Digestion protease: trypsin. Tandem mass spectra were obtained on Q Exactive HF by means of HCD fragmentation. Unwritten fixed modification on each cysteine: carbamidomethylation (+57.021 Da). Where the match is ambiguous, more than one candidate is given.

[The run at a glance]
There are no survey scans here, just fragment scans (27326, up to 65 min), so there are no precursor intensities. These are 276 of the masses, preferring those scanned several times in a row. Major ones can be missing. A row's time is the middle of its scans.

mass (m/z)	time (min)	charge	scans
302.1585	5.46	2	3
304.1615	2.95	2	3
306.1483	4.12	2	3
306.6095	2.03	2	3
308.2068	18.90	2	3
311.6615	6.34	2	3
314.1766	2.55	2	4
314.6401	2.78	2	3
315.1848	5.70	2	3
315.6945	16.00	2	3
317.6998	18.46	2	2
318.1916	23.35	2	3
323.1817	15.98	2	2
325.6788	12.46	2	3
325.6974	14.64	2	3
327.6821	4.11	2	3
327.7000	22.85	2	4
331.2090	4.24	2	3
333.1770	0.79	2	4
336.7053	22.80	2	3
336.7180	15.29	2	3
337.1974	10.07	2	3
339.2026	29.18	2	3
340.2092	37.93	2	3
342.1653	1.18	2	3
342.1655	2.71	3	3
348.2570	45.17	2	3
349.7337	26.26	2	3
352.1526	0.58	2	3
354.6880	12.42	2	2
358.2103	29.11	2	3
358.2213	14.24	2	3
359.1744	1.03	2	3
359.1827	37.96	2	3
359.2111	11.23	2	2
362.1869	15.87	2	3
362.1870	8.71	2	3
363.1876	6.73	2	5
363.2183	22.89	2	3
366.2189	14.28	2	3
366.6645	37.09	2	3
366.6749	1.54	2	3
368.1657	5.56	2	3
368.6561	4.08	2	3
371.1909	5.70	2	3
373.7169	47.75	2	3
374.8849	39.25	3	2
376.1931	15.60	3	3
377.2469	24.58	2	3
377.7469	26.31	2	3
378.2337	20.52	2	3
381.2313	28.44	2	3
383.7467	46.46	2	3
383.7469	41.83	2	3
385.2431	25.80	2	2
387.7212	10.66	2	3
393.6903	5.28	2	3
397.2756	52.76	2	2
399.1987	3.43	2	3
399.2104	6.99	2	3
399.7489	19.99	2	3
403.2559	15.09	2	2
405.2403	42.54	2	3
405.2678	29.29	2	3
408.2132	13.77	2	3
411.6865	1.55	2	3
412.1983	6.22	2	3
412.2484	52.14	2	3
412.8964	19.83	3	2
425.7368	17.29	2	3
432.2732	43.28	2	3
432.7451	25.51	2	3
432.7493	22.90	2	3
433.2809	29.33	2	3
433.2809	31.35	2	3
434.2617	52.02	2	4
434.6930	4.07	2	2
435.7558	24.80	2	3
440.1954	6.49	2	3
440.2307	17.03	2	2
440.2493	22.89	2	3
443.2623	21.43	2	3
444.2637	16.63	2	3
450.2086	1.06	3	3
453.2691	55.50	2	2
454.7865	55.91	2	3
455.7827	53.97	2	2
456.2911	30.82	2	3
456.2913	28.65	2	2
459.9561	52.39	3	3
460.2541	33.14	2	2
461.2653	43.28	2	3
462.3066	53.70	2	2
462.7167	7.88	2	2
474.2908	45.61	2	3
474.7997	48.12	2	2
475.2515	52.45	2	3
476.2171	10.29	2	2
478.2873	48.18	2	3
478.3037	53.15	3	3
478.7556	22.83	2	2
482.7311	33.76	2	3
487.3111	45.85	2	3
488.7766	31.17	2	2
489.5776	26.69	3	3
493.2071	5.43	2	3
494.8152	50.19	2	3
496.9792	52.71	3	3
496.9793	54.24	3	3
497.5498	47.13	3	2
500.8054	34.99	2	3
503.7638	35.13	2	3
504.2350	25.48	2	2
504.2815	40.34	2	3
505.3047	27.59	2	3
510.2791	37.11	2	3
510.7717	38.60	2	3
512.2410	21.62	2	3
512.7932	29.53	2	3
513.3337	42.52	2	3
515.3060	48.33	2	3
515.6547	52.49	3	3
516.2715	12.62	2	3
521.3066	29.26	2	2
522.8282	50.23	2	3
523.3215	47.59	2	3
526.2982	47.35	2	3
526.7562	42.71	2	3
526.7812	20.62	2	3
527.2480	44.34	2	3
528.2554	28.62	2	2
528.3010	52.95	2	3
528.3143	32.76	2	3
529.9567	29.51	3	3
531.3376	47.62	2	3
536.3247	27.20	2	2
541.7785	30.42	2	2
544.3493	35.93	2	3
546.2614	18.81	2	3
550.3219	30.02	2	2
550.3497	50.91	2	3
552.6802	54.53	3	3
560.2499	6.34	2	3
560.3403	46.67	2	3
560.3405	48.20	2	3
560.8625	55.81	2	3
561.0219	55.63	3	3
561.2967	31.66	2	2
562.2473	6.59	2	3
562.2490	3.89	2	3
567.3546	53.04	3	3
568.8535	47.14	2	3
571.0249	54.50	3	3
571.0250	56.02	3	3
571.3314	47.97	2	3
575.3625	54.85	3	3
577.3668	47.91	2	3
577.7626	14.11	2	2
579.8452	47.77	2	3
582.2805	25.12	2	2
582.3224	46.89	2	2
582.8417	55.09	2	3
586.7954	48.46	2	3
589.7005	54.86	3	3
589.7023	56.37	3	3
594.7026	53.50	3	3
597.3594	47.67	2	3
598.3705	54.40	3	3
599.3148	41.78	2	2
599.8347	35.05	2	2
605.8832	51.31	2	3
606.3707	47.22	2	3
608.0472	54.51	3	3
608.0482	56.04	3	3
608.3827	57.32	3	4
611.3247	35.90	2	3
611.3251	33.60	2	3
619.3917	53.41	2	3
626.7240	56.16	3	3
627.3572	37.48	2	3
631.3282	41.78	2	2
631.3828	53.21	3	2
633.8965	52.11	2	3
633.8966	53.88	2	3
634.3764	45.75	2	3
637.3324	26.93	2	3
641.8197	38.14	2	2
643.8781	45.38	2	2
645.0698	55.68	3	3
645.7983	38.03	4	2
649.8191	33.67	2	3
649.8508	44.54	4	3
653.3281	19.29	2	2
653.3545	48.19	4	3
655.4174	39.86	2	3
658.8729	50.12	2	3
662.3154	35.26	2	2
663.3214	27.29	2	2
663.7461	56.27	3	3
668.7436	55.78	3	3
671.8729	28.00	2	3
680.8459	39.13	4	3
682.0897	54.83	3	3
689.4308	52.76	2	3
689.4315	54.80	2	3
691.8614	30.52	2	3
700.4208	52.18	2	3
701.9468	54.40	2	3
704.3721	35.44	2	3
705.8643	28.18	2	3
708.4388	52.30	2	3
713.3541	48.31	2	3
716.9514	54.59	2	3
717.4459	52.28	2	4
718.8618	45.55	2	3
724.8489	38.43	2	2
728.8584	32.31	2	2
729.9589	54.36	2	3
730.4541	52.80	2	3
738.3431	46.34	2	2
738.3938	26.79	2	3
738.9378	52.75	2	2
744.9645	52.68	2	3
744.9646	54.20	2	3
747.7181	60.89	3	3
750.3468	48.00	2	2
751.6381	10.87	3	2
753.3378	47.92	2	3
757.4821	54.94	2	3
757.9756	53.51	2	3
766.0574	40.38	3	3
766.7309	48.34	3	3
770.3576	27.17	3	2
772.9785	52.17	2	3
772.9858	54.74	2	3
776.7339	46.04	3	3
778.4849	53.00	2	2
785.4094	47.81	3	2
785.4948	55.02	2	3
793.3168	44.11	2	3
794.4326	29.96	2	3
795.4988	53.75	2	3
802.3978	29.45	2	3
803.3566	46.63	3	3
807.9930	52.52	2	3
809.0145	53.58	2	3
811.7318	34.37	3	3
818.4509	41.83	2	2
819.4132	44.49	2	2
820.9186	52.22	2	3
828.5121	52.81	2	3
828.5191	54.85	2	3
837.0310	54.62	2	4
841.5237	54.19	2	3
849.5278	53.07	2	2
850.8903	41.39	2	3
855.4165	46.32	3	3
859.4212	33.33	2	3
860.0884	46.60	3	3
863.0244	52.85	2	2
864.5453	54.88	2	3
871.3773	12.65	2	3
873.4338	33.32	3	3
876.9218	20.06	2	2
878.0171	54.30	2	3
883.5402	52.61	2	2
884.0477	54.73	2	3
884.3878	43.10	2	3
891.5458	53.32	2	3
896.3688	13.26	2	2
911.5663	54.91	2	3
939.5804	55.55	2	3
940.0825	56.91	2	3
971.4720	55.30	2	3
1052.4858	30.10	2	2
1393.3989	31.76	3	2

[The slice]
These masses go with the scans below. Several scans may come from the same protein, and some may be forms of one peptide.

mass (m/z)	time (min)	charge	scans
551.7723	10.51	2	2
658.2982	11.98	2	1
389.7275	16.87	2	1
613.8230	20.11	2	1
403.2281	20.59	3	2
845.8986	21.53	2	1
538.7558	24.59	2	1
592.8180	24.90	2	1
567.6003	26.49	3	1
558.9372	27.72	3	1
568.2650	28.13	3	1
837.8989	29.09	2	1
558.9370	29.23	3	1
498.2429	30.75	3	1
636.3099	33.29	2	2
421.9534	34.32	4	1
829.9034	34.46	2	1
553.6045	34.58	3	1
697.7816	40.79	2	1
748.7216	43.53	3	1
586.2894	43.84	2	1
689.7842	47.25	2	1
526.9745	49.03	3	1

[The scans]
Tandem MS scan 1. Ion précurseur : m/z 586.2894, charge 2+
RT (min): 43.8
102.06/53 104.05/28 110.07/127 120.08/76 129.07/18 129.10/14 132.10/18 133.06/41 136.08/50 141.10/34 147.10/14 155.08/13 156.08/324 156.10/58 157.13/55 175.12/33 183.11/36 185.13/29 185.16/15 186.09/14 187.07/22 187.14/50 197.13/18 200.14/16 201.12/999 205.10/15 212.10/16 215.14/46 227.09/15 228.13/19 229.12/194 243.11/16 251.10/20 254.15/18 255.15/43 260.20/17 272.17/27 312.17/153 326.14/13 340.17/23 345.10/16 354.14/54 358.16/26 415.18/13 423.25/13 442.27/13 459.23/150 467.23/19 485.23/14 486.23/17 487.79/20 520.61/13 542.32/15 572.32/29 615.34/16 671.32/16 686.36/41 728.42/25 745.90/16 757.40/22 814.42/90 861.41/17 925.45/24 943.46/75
Leading candidate: DIEGANIFGVH, 0.99
Identified fragments:
E immonium	102.06
H immonium	110.07
F immonium	120.08
int GA	129.07
y1	156.08
int AN	186.09
int EG	187.07
int NI-CO	200.14
a2	201.12
int FG	205.10
int NI	228.13
b2	229.12
int GAN	243.11
y2	255.15
y3	312.17
b3	358.16
b4	415.18
y4	459.23
y5	572.32
y6	686.36
y7	757.40
y8	814.42
y9-H2O	925.45
y9	943.46

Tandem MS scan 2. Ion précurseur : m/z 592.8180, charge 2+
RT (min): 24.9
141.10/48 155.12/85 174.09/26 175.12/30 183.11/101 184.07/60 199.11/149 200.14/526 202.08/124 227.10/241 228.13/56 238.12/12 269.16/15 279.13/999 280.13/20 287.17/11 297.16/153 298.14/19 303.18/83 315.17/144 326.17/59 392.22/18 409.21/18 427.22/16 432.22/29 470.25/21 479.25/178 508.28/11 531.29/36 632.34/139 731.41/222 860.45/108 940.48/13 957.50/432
Leading candidate: NIPEVTVEQR, 0.99
Identified fragments:
y1	175.12
int PE-CO	199.11
a2	200.14
int PE	227.10
b2	228.13
y2	303.18
int PEV	326.17
int PEVT	427.22
y3	432.22
y8-H2O^2	470.25
y8^2	479.25
y4	531.29
y5	632.34
y6	731.41
y7	860.45
y8-NH3	940.48
y8	957.50

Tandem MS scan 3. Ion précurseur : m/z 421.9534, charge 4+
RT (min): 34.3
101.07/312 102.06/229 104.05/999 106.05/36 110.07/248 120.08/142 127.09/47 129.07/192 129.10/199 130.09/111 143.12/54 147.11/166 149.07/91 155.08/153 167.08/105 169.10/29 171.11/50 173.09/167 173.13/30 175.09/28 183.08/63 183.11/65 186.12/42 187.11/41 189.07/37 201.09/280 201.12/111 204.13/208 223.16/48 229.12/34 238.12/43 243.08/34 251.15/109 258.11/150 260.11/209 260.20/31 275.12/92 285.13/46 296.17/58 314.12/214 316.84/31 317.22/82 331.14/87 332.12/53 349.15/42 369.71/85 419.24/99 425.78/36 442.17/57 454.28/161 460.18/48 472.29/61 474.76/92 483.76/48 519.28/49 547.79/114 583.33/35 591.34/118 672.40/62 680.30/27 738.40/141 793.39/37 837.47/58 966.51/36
Leading candidate: EAMQMGAEVFHHLGK, 0.99
Identified fragments:
Q immonium	101.07
a1	102.06
M immonium	104.05
H immonium	110.07
F immonium	120.08
int GA	129.07
y1-H2O	129.10
y1-NH3	130.09
int LG-CO	143.12
y1	147.11
int LG	171.11
a2	173.09
b2-H2O	183.08
y2-H2O	186.12
y2-NH3	187.11
int MG	189.07
b2	201.09
int EV-CO	201.12
y2	204.13
int HL-CO	223.16
int EV	229.12
int HL	251.15
int GAE	258.11
int MQ	260.11
int HH	275.12
int FH	285.13
y5^2	296.17
b3-H2O	314.12
y3	317.22
int AMQ	331.14
b3	332.12
y6^2	369.71
y7^2	419.24
b4-H2O	442.17
y4	454.28
b4	460.18
y8-H2O^2	474.76
y8^2	483.76
y9^2	519.28
y10^2	547.79
y5	591.34
y6	738.40
y7	837.47
y8	966.51

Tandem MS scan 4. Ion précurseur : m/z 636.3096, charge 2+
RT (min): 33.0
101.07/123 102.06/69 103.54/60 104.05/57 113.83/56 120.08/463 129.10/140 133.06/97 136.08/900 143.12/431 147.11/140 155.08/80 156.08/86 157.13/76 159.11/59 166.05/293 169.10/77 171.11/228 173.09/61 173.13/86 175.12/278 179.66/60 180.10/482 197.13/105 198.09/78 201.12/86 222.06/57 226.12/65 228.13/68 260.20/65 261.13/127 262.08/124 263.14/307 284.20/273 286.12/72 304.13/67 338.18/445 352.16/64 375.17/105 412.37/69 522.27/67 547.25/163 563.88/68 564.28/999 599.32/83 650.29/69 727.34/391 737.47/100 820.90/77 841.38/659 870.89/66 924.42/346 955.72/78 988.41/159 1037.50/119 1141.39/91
Leading candidate: GLLM[Oxidation]NYPEYR, 0.99
Identified fragments:
E immonium	102.06
M immonium	104.05
Y immonium	136.08
a2	143.12
b2	171.11
y1	175.12
int LM[Oxidation]	261.13
int M[Oxidation]N	262.08
b3	284.20
y2	338.18
int LM[Oxidation]N	375.17
y4-NH3	547.25
y4	564.28
y5	727.34
y6	841.38
y7-CH4SO	924.42
y7	988.41
y8-CH4SO	1037.50

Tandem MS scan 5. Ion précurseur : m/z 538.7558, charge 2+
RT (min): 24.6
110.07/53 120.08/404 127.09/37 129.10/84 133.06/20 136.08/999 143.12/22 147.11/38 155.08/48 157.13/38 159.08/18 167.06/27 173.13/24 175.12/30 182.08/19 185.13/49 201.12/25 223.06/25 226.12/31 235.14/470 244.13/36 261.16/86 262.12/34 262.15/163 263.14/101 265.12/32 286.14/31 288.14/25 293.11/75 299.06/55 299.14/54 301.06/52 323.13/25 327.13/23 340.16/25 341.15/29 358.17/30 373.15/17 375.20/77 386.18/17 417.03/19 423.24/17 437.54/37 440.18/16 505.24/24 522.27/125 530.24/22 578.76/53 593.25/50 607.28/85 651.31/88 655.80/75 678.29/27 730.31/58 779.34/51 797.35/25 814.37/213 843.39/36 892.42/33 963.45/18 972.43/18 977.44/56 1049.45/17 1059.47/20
Leading candidate: VYYEFNNK, 0.99
Identified fragments:
F immonium	120.08
y1-H2O	129.10
Y immonium	136.08
y1	147.11
a2	235.14
y2-NH3	244.13
y2	261.16
int FN	262.12
b2	263.14
int YE-CO	265.12
int YE	293.11
int YY-CO	299.14
int YY	327.13
y3-NH3	358.17
y3	375.20
int YEF	440.18
y4-NH3	505.24
y4	522.27
precursor-NH3^2	530.24
y5	651.31
y6-NH3	797.35
y6	814.37
y7	977.44
Looks chimeric with: ASFPGPSELHSEDSR, charge 3, m/z 539.25; its peaks: b2 159.08, y1 175.12, y2 262.15, y5 593.25, y6 730.31, y7 843.39, y8 972.43, y9 1059.47

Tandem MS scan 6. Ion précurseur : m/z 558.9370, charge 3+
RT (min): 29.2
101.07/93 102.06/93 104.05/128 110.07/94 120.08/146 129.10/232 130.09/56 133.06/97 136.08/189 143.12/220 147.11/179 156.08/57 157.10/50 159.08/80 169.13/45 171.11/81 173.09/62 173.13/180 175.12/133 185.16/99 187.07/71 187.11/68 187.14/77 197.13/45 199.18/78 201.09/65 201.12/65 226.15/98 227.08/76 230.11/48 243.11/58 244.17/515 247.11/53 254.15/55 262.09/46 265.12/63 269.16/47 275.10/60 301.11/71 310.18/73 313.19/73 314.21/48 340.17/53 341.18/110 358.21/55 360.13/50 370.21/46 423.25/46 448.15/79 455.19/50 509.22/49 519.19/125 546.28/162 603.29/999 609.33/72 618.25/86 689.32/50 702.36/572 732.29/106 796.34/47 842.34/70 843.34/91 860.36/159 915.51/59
Leading candidate: DANM[Oxidation]AVGGAGIVGGMNPK, 0.99
Identified fragments:
M immonium	104.05
y1-H2O	129.10
y1-NH3	130.09
int AV-CO	143.12
y1	147.11
int VG	157.10
a2	159.08
int AV	171.11
b2	187.07
y2-H2O	226.15
int GGAG	243.11
y2	244.17
int NM[Oxidation]	262.09
b3	301.11
y3-NH3	341.18
y3	358.21
int GGMN	360.13
b4	448.15
b5-CH4SO	455.19
b5	519.19
y5	546.28
y6	603.29
b6	618.25
y7	702.36
b8	732.29
b10-H2O	842.34
b10-NH3	843.34
b10	860.36

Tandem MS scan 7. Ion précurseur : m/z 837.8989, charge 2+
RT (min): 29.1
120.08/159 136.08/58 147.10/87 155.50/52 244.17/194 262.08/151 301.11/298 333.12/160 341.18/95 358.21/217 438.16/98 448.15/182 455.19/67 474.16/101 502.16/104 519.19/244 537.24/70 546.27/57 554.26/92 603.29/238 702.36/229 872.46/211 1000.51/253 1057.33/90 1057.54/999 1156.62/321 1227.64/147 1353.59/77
Same neutral mass as scan 6, at another charge and at about the same time. The peaks in common include that scan's b3, b4, b5, y2, y3, y5, y6 and y7.
Leading candidate: DANM[Oxidation]AVGGAGIVGGMNPK, 0.99
Identified fragments:
y2	244.17
int NM[Oxidation]	262.08
b3	301.11
int ANM[Oxidation]	333.12
y3-NH3	341.18
y3	358.21
b4	448.15
b5-CH4SO	455.19
b5-NH3	502.16
b5	519.19
y5	546.27
b6-CH4SO	554.26
y6	603.29
y7	702.36
y9	872.46
y11	1000.51
y12	1057.54
y13	1156.62
y14	1227.64

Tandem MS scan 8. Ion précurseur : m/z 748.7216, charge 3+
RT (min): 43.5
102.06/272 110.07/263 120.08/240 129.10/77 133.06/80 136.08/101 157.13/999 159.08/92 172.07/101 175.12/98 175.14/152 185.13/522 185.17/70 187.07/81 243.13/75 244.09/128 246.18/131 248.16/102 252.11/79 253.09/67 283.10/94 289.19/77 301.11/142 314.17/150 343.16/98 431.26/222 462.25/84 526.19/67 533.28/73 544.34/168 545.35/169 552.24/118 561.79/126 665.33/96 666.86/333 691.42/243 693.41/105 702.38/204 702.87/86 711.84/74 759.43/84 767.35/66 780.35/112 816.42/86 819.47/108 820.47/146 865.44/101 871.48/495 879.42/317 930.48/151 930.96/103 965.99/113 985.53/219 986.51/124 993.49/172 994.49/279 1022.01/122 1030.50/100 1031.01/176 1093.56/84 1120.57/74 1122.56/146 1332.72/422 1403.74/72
Leading candidate: AIEANNDLAPLHNPANLMGIR, 0.99
Identified fragments:
E immonium	102.06
H immonium	110.07
a2	157.13
y1	175.12
b2	185.13
int IE	243.13
int HN	252.11
b3	314.17
int NDL	343.16
int PLHN	462.25
y10^2	561.79
y12^2	666.86
y13^2	702.38
y15^2	816.42
y8	871.48
y17^2	930.48
y18^2	965.99
y9	985.53
y19-NH3^2	1022.01
y19^2	1030.50
y19^2 isotope	1031.01
b11	1122.56
y12	1332.72
y13	1403.74

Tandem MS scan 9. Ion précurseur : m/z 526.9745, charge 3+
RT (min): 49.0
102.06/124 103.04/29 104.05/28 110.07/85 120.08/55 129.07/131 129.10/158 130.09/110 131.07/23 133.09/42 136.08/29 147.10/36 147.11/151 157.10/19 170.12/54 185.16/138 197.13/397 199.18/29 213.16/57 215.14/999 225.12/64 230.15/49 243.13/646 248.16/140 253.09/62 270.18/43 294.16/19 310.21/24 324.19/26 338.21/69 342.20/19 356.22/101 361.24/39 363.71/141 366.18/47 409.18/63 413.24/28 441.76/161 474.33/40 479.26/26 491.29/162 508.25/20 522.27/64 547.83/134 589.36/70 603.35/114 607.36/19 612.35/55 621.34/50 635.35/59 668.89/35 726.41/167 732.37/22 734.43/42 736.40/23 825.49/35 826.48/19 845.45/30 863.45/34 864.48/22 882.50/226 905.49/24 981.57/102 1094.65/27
Leading candidate: EILELVGVHDILTK, 0.99
Identified fragments:
a1	102.06
H immonium	110.07
y1-H2O	129.10
y1-NH3	130.09
y1	147.11
int VG	157.10
int LV-CO	185.16
int LV	213.16
a2	215.14
b2-H2O	225.12
y2-H2O	230.15
b2	243.13
y2	248.16
int HD	253.09
int LVG	270.18
int GVH	294.16
int ELV-H2O	324.19
b3-H2O	338.21
int ELV	342.20
b3	356.22
y3	361.24
y6^2	363.71
int HDI	366.18
int GVHD	409.18
y7^2	413.24
y8^2	441.76
y4	474.33
int HDIL	479.26
y9^2	491.29
y10^2	547.83
y5	589.36
y11-H2O^2	603.35
y11^2	612.35
y12^2	668.89
y6	726.41
y8	882.50
y9	981.57
y10	1094.65

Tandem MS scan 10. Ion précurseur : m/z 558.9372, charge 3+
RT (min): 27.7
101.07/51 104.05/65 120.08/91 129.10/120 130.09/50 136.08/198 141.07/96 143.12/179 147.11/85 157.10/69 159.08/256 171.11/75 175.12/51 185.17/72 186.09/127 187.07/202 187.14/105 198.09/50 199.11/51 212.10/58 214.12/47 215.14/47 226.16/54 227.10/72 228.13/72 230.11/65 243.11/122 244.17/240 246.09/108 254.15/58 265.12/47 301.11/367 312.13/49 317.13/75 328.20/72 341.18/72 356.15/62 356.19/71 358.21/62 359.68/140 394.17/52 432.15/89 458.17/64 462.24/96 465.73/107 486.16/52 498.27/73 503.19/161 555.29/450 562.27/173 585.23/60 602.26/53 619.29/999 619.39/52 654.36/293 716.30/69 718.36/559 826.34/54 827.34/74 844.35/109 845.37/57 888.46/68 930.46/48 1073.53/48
Same precursor as scan 6, but 2 min earlier. A modification may sit on another residue here, which would move the fragments between the two sites. Shared peaks include that scan's b2, b3, y1, y2 and y3.
Leading candidate: DANMAVGGAGIVGGM[Oxidation]NPK, 0.99
Identified fragments:
M immonium	104.05
y1-H2O	129.10
y1-NH3	130.09
int AV-CO	143.12
y1	147.11
int VG	157.10
a2	159.08
int AV	171.11
int AN	186.09
b2	187.07
int NP	212.10
int VGG	214.12
y2-H2O	226.16
int AVG	228.13
int GGAG	243.11
y2	244.17
int NM	246.09
b3	301.11
int ANM	317.13
y3-NH3	341.18
y3	358.21
y7^2	359.68
b4	432.15
b5-NH3	486.16
y5-CH4SO	498.27
b5	503.19
y6-CH4SO	555.29
y5	562.27
b6-NH3	585.23
b6	602.26
y6	619.29
y7-CH4SO	654.36
b8	716.30
y7	718.36
b10-H2O	826.34
b10-NH3	827.34
b10	844.35
y9	888.46

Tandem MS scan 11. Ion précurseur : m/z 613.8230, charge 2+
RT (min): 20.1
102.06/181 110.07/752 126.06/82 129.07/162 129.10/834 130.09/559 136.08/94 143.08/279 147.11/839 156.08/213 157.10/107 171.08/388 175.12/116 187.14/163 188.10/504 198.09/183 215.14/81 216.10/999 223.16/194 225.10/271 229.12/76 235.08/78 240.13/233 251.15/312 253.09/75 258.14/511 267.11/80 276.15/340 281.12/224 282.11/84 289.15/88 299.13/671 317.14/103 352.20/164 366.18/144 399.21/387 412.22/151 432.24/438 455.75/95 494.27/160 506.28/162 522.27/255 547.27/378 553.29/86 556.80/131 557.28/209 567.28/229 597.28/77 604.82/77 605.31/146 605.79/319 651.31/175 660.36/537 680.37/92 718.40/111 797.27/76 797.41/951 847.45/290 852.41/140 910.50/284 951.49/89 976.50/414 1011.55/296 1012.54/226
Leading candidate: NTTIHIDGVEK, 0.99
Identified fragments:
E immonium	102.06
H immonium	110.07
y1-H2O	129.10
y1-NH3	130.09
y1	147.11
int GV	157.10
int TI-CO	187.14
a2	188.10
b2-H2O	198.09
int TI	215.14
b2	216.10
int IH-CO	223.16
int ID	229.12
int IH	251.15
y2-H2O	258.14
y2	276.15
a3	289.15
b3-H2O	299.13
b3	317.14
int TIH	352.20
int HID	366.18
y7^2	399.21
b4-H2O	412.22
y4	432.24
y8^2	455.75
y9^2	506.28
y5	547.27
y10^2	556.80
b5	567.28
precursor-H2O^2	604.82
precursor-NH3^2	605.31
y6	660.36
b6	680.37
y7	797.41
b8	852.41
y8	910.50
b9	951.49
y9	1011.55

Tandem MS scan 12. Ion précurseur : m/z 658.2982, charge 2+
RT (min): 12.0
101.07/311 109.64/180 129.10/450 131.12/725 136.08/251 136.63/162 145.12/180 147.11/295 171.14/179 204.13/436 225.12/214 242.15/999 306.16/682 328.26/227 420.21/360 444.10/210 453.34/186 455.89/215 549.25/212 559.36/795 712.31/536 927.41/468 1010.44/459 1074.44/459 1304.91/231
Leading candidate: LQM[Oxidation]SQYESEGK, 0.99
Identified fragments:
Q immonium	101.07
y1-H2O	129.10
Y immonium	136.08
y1	147.11
y2	204.13
b2-NH3	225.12
b2	242.15
y4	420.21
y5	549.25
y6	712.31
y8	927.41
y9-CH4SO	1010.44
y9	1074.44

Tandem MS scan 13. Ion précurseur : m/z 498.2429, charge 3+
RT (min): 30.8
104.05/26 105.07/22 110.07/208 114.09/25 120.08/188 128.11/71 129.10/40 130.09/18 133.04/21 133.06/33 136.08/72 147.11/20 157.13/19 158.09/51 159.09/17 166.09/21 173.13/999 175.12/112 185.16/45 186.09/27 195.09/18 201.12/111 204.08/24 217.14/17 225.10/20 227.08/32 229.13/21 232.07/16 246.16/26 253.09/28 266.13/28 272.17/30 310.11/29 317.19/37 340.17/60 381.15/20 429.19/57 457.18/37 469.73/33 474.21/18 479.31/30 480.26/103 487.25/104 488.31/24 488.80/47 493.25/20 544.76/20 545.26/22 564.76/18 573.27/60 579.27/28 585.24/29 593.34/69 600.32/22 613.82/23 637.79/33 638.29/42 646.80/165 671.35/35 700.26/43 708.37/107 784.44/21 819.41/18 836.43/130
Leading candidate: SIFGDHQDIYAAR, 0.99
Identified fragments:
H immonium	110.07
F immonium	120.08
Y immonium	136.08
y1-NH3	158.09
a2	173.13
y1	175.12
b2	201.12
int DH-CO	225.10
y2-NH3	229.13
y2	246.16
int DH	253.09
int HQ	266.13
int GDH	310.11
y3	317.19
int DHQ	381.15
int FGDH	457.18
y4	480.26
y8^2	487.25
y9^2	544.76
y9^2 isotope	545.26
y10-NH3^2	564.76
y10^2	573.27
y5	593.34
y11-H2O^2	637.79
y11-NH3^2	638.29
y11^2	646.80
y6	708.37
y7-NH3	819.41
y7	836.43

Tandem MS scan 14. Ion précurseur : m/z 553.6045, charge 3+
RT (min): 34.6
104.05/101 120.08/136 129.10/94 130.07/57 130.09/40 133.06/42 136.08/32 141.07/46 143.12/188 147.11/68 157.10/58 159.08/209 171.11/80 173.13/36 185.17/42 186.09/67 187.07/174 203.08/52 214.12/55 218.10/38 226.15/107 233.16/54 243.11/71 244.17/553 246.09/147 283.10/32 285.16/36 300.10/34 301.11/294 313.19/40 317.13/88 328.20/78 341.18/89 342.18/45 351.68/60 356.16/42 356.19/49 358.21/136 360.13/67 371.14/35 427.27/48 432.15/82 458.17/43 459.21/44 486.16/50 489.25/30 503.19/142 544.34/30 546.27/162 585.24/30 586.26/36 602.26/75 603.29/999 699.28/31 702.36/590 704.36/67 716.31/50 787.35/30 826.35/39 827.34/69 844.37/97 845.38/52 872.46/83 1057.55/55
Against scan 7, the neutral mass is about 15.99 Da lighter. Recurring here: that scan's b3, y2, y3, y5, y6, y7, y9 and y12. Shifted by that mass: scan 7's b4 to 432.15, b5 to 503.19.
Leading candidate: DANMAVGGAGIVGGMNPK, 0.99
Identified fragments:
M immonium	104.05
y1-H2O	129.10
y1-NH3	130.09
int AV-CO	143.12
y1	147.11
int VG	157.10
a2	159.08
int AV	171.11
int AN	186.09
b2	187.07
int MA	203.08
int VGG	214.12
int NM-CO	218.10
y2-H2O	226.15
int GGAG	243.11
y2	244.17
int NM	246.09
b3-H2O	283.10
int AVGG	285.16
b3	301.11
int ANM	317.13
y3-NH3	341.18
y7^2	351.68
y3	358.21
int GGMN	360.13
b4	432.15
b5-NH3	486.16
y4	489.25
b5	503.19
y5	546.27
b6-NH3	585.24
b6	602.26
y6	603.29
b8-NH3	699.28
y7	702.36
b8	716.31
b9	787.35
b10-H2O	826.35
b10-NH3	827.34
b10	844.37
y9	872.46
y12	1057.55

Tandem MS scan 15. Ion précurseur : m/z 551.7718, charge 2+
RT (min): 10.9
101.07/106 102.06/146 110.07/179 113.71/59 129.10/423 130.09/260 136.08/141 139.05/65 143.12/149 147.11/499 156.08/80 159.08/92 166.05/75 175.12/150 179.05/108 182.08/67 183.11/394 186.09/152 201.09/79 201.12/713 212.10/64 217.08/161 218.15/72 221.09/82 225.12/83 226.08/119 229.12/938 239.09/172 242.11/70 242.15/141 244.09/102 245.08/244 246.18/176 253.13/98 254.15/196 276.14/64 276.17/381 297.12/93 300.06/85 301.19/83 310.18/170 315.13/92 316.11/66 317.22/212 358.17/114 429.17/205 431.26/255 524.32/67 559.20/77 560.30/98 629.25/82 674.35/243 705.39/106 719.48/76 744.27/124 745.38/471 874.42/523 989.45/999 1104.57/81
Leading candidate: IDEANENAVK, 0.99
Identified fragments:
E immonium	102.06
y1-H2O	129.10
y1-NH3	130.09
y1	147.11
int AN	186.09
int EA	201.09
a2	201.12
int DE-CO	217.08
int NE-H2O	226.08
b2	229.12
int NE	244.09
int DE	245.08
y2	246.18
int EAN-H2O	297.12
int EAN	315.13
int DEA	316.11
y3	317.22
int ANEN	429.17
y4	431.26
y5	560.30
y6	674.35
y7	745.38
y8	874.42
y9	989.45

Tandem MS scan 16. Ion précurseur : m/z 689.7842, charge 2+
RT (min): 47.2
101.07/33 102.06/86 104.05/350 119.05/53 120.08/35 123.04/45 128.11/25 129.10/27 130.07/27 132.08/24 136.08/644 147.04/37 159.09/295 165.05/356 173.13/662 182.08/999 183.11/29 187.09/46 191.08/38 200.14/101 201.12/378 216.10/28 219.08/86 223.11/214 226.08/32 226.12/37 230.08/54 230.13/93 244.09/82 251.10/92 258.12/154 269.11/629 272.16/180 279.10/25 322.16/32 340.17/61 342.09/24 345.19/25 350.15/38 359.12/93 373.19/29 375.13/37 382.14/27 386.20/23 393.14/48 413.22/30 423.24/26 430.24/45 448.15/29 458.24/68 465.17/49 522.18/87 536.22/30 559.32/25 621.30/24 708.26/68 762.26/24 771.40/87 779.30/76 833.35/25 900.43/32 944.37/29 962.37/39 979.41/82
Leading candidate: TVAWYDNEMSY, 0.99
Identified fragments:
E immonium	102.06
M immonium	104.05
Y immonium	136.08
W immonium	159.09
a2	173.13
y1	182.08
b2-H2O	183.11
int MS-CO	191.08
b2	201.12
int NE-CO	216.10
int MS	219.08
int NE-H2O	226.08
int DN	230.08
int AW-CO	230.13
int NE	244.09
y2-H2O	251.10
int AW	258.12
y2	269.11
b3	272.16
int YD	279.10
int WY-CO	322.16
int WY	350.15
int DNE	359.12
int NEM	375.13
y3-H2O	382.14
int YDN	393.14
a4	430.24
b4	458.24
int WYD	465.17
int YDNE	522.18
int AWYD	536.22
b5	621.30
b7-NH3	833.35
b8	979.41

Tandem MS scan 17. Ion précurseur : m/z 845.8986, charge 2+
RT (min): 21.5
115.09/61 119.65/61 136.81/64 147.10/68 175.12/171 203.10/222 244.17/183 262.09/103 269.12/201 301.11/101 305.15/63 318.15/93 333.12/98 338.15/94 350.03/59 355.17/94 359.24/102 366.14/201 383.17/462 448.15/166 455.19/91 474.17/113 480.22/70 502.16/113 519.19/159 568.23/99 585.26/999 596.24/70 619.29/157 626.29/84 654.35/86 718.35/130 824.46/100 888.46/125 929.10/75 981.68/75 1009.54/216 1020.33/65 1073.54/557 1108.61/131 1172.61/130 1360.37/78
Against scan 10, this peptide measures about 15.99 Da heavier. Shared peaks include scan 10's b3, y2, y6, y7 and y9. Moved by the same mass: that scan's b4 to 448.15, b5 to 519.19.
Leading candidate: DANM[Oxidation]AVGGAGIVGGM[Oxidation]NPK, 0.90
Identified fragments:
y2	244.17
int GGM[Oxidation]	262.09
b3	301.11
int M[Oxidation]AV	318.15
int ANM[Oxidation]	333.12
b4	448.15
b5-CH4SO	455.19
b5-NH3	502.16
b5	519.19
y6	619.29
y7	718.35
y9-CH4SO	824.46
y9	888.46
y12-CH4SO	1009.54
y12	1073.54
y13-CH4SO	1108.61
y13	1172.61

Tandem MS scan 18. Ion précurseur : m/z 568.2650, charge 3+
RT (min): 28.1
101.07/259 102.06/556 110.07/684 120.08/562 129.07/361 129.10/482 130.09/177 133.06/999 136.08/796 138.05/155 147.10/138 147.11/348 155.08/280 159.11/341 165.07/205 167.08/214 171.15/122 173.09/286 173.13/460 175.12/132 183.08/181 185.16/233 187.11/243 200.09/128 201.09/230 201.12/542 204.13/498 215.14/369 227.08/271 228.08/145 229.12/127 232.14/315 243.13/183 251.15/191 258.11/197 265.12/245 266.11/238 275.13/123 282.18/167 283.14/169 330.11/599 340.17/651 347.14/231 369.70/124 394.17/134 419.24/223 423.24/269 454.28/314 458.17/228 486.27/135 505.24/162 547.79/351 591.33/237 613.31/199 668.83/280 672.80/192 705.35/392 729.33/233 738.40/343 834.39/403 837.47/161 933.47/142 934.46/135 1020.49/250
Leading candidate: EAM[Oxidation]QMGAEVFHHLGK picked at isotope +2, 0.60 or EAM[Oxidation]Q[Deamidated]MGAEVFHHLGK picked at isotope +1, 0.30
Identified fragments (best match):
Q immonium	101.07
a1	102.06
H immonium	110.07
F immonium	120.08
y1-H2O	129.10
y1-NH3	130.09
y1	147.11
y3^2	159.11
a2	173.09
b2-H2O	183.08
y2-NH3	187.11
b2	201.09
y2	204.13
int GAE	258.11
b3-H2O	330.11
int AM[Oxidation]Q	347.14
y6^2	369.70
y7^2	419.24
y4	454.28
b4-H2O	458.17
y10^2	547.79
y5	591.33
y11^2	613.31
y12-NH3^2	668.83
y6	738.40
y7	837.47

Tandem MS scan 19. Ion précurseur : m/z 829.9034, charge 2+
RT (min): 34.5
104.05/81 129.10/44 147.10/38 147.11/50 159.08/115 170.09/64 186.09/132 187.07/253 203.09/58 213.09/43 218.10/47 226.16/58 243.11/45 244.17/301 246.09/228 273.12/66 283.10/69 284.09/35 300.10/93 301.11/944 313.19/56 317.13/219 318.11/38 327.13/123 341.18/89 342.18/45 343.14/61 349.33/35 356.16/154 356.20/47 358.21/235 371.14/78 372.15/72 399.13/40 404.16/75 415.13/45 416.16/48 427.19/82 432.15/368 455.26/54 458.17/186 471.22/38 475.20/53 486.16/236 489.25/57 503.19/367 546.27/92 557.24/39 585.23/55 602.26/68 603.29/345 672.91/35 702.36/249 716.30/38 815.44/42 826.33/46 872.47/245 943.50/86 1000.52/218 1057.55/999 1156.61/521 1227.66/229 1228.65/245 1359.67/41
The same neutral mass as scan 14, at another charge and at about the same time. The peaks in common include that scan's y2, y3, y4, y5, y6, y7, y9 and y12.
Leading candidate: DANMAVGGAGIVGGMNPK, 0.99
Identified fragments:
M immonium	104.05
y1-H2O	129.10
y1	147.11
a2	159.08
int AN	186.09
b2	187.07
int MA	203.09
int NM-CO	218.10
y2-H2O	226.16
int GGAG	243.11
y2	244.17
int NM	246.09
a3	273.12
b3-H2O	283.10
b3-NH3	284.09
b3	301.11
int ANM	317.13
y3-NH3	341.18
int MNP	343.14
y3	358.21
a4	404.16
b4-NH3	415.13
b4	432.15
b5-NH3	486.16
y4	489.25
b5	503.19
y5	546.27
b6-NH3	585.23
b6	602.26
y6	603.29
y7	702.36
b8	716.30
y9	872.47
y10	943.50
y11	1000.52
y12	1057.55
y13	1156.61
y14	1227.66

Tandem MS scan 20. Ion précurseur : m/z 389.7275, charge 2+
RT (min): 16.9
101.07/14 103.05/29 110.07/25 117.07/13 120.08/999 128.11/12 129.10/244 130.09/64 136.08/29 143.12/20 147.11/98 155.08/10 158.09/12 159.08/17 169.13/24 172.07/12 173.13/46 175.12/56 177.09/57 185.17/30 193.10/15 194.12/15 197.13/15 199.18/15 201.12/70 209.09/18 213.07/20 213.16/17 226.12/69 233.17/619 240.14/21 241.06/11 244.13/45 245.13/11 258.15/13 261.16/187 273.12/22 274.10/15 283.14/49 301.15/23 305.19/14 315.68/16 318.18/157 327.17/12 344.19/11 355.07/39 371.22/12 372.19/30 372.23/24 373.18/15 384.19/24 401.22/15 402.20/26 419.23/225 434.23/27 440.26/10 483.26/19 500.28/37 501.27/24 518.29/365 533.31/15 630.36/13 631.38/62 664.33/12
Leading candidate: FIVTGNK, 0.99
Identified fragments:
F immonium	120.08
y1-H2O	129.10
y1-NH3	130.09
y1	147.11
int TG	159.08
int GN	172.07
int VT-CO	173.13
int IV-CO	185.17
int VT	201.12
int IV	213.16
a2	233.17
int VTG-H2O	240.14
y2-NH3	244.13
int VTG	258.15
b2	261.16
int TGN	273.12
y3-NH3	301.15
y3	318.18
int VTGN	372.19
y4-H2O	401.22
y4-NH3	402.20
y4	419.23
b5-H2O	500.28
y5-NH3	501.27
b5	518.29
y6	631.38

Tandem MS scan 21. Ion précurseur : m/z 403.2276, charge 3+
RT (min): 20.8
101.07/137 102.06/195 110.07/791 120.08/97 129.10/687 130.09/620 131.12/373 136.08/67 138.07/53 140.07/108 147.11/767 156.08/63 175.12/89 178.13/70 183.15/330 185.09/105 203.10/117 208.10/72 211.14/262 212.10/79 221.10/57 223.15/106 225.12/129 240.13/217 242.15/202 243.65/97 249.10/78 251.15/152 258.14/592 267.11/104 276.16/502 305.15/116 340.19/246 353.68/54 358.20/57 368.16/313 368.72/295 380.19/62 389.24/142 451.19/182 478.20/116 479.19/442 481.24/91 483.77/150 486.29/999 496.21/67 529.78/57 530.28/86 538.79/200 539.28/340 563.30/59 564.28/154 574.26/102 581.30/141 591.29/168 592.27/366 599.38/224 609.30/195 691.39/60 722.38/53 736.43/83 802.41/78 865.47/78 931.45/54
Leading candidate: IQTEHLPIEK, 0.98
Identified fragments:
Q immonium	101.07
E immonium	102.06
H immonium	110.07
y1-H2O	129.10
y1-NH3	130.09
y1	147.11
int LP-CO	183.15
int LP	211.14
int HL-CO	223.15
b2-NH3	225.12
b2	242.15
y4^2	243.65
int EH-H2O	249.10
int HL	251.15
y2-H2O	258.14
int EH	267.11
y2	276.16
b5^2	305.15
int TEH	368.16
y6^2	368.72
int EHL	380.19
y3	389.24
int TEHL	481.24
y8^2	483.77
y4	486.29
int QTEH	496.21
y9-H2O^2	538.79
y9-NH3^2	539.28
a5	581.30
b5-H2O	591.29
b5-NH3	592.27
y5	599.38
b5	609.30
b6	722.38
y6	736.43
b7-NH3	802.41
y7	865.47

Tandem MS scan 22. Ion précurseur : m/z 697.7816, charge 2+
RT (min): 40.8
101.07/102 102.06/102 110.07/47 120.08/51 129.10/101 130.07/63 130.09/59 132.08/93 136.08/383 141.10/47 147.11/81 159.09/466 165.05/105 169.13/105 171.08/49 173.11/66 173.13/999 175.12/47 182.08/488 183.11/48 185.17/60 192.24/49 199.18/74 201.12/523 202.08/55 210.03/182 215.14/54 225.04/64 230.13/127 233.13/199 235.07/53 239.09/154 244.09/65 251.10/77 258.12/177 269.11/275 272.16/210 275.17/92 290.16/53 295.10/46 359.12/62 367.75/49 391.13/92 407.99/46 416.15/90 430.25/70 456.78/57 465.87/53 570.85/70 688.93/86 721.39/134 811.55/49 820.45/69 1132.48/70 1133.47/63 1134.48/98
Compared with scan 16, this peptide measures about 15.99 Da heavier. Shared peaks include that scan's b2, b3, y1 and y2.
Leading candidate: TVAWYDNEM[Oxidation]SY, 0.99
Identified fragments:
E immonium	102.06
Y immonium	136.08
W immonium	159.09
a2	173.13
y1	182.08
b2-H2O	183.11
b2	201.12
int AW-CO	230.13
int M[Oxidation]S	235.07
int NE	244.09
y2-H2O	251.10
int AW	258.12
y2	269.11
b3	272.16
int DNE	359.12
int NEM[Oxidation]	391.13
y3	416.15

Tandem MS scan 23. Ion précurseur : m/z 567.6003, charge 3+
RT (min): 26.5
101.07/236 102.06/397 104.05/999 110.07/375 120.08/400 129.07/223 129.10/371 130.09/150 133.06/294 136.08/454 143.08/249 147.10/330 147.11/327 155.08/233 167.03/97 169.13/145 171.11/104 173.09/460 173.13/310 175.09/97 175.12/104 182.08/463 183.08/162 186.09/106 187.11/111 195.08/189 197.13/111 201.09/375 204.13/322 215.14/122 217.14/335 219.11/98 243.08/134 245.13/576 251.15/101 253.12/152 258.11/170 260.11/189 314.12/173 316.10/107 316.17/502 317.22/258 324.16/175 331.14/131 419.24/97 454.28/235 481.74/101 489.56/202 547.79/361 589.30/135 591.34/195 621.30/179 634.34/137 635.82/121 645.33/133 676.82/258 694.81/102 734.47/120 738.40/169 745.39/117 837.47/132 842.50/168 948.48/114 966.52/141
Relative to scan 3, the neutral mass is about 15.99 Da heavier. Shared peaks include scan 3's y3, y4, y5, y6, y7, y7^2, y8 and y10^2.
Leading candidate: EAMQM[Oxidation]GAEVFHHLGK, 0.99
Identified fragments:
Q immonium	101.07
a1	102.06
M immonium	104.05
H immonium	110.07
F immonium	120.08
int GA	129.07
y1-H2O	129.10
y1-NH3	130.09
y1	147.11
int LG	171.11
a2	173.09
b2-H2O	183.08
y2-NH3	187.11
b2	201.09
y2	204.13
int HL	251.15
int GAE	258.11
int MQ	260.11
b3-H2O	314.12
y3	317.22
int AMQ	331.14
y7^2	419.24
y4	454.28
y10^2	547.79
y5	591.34
y11^2	621.30
y12-NH3^2	676.82
y6	738.40
y7	837.47
y8	966.52

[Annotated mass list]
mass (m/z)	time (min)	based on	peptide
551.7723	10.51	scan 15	IDEANENAVK
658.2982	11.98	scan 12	LQM[Oxidation]SQYESEGK
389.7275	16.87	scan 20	FIVTGNK
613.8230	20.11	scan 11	NTTIHIDGVEK
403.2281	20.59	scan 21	IQTEHLPIEK
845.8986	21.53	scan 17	DANM[Oxidation]AVGGAGIVGGM[Oxidation]NPK
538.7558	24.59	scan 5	VYYEFNNK
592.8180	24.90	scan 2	NIPEVTVEQR
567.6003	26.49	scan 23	EAMQM[Oxidation]GAEVFHHLGK
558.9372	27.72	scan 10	DANMAVGGAGIVGGM[Oxidation]NPK
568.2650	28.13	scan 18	EAM[Oxidation]QMGAEVFHHLGK picked at isotope +2 (uncertain)
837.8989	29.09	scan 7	DANM[Oxidation]AVGGAGIVGGMNPK
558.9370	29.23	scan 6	DANM[Oxidation]AVGGAGIVGGMNPK
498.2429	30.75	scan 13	SIFGDHQDIYAAR
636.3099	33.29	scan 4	GLLM[Oxidation]NYPEYR
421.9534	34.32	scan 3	EAMQMGAEVFHHLGK
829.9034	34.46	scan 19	DANMAVGGAGIVGGMNPK
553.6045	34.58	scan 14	DANMAVGGAGIVGGMNPK
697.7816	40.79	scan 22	TVAWYDNEM[Oxidation]SY
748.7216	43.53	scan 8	AIEANNDLAPLHNPANLMGIR
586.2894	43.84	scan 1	DIEGANIFGVH
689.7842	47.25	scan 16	TVAWYDNEMSY
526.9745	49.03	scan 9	EILELVGVHDILTK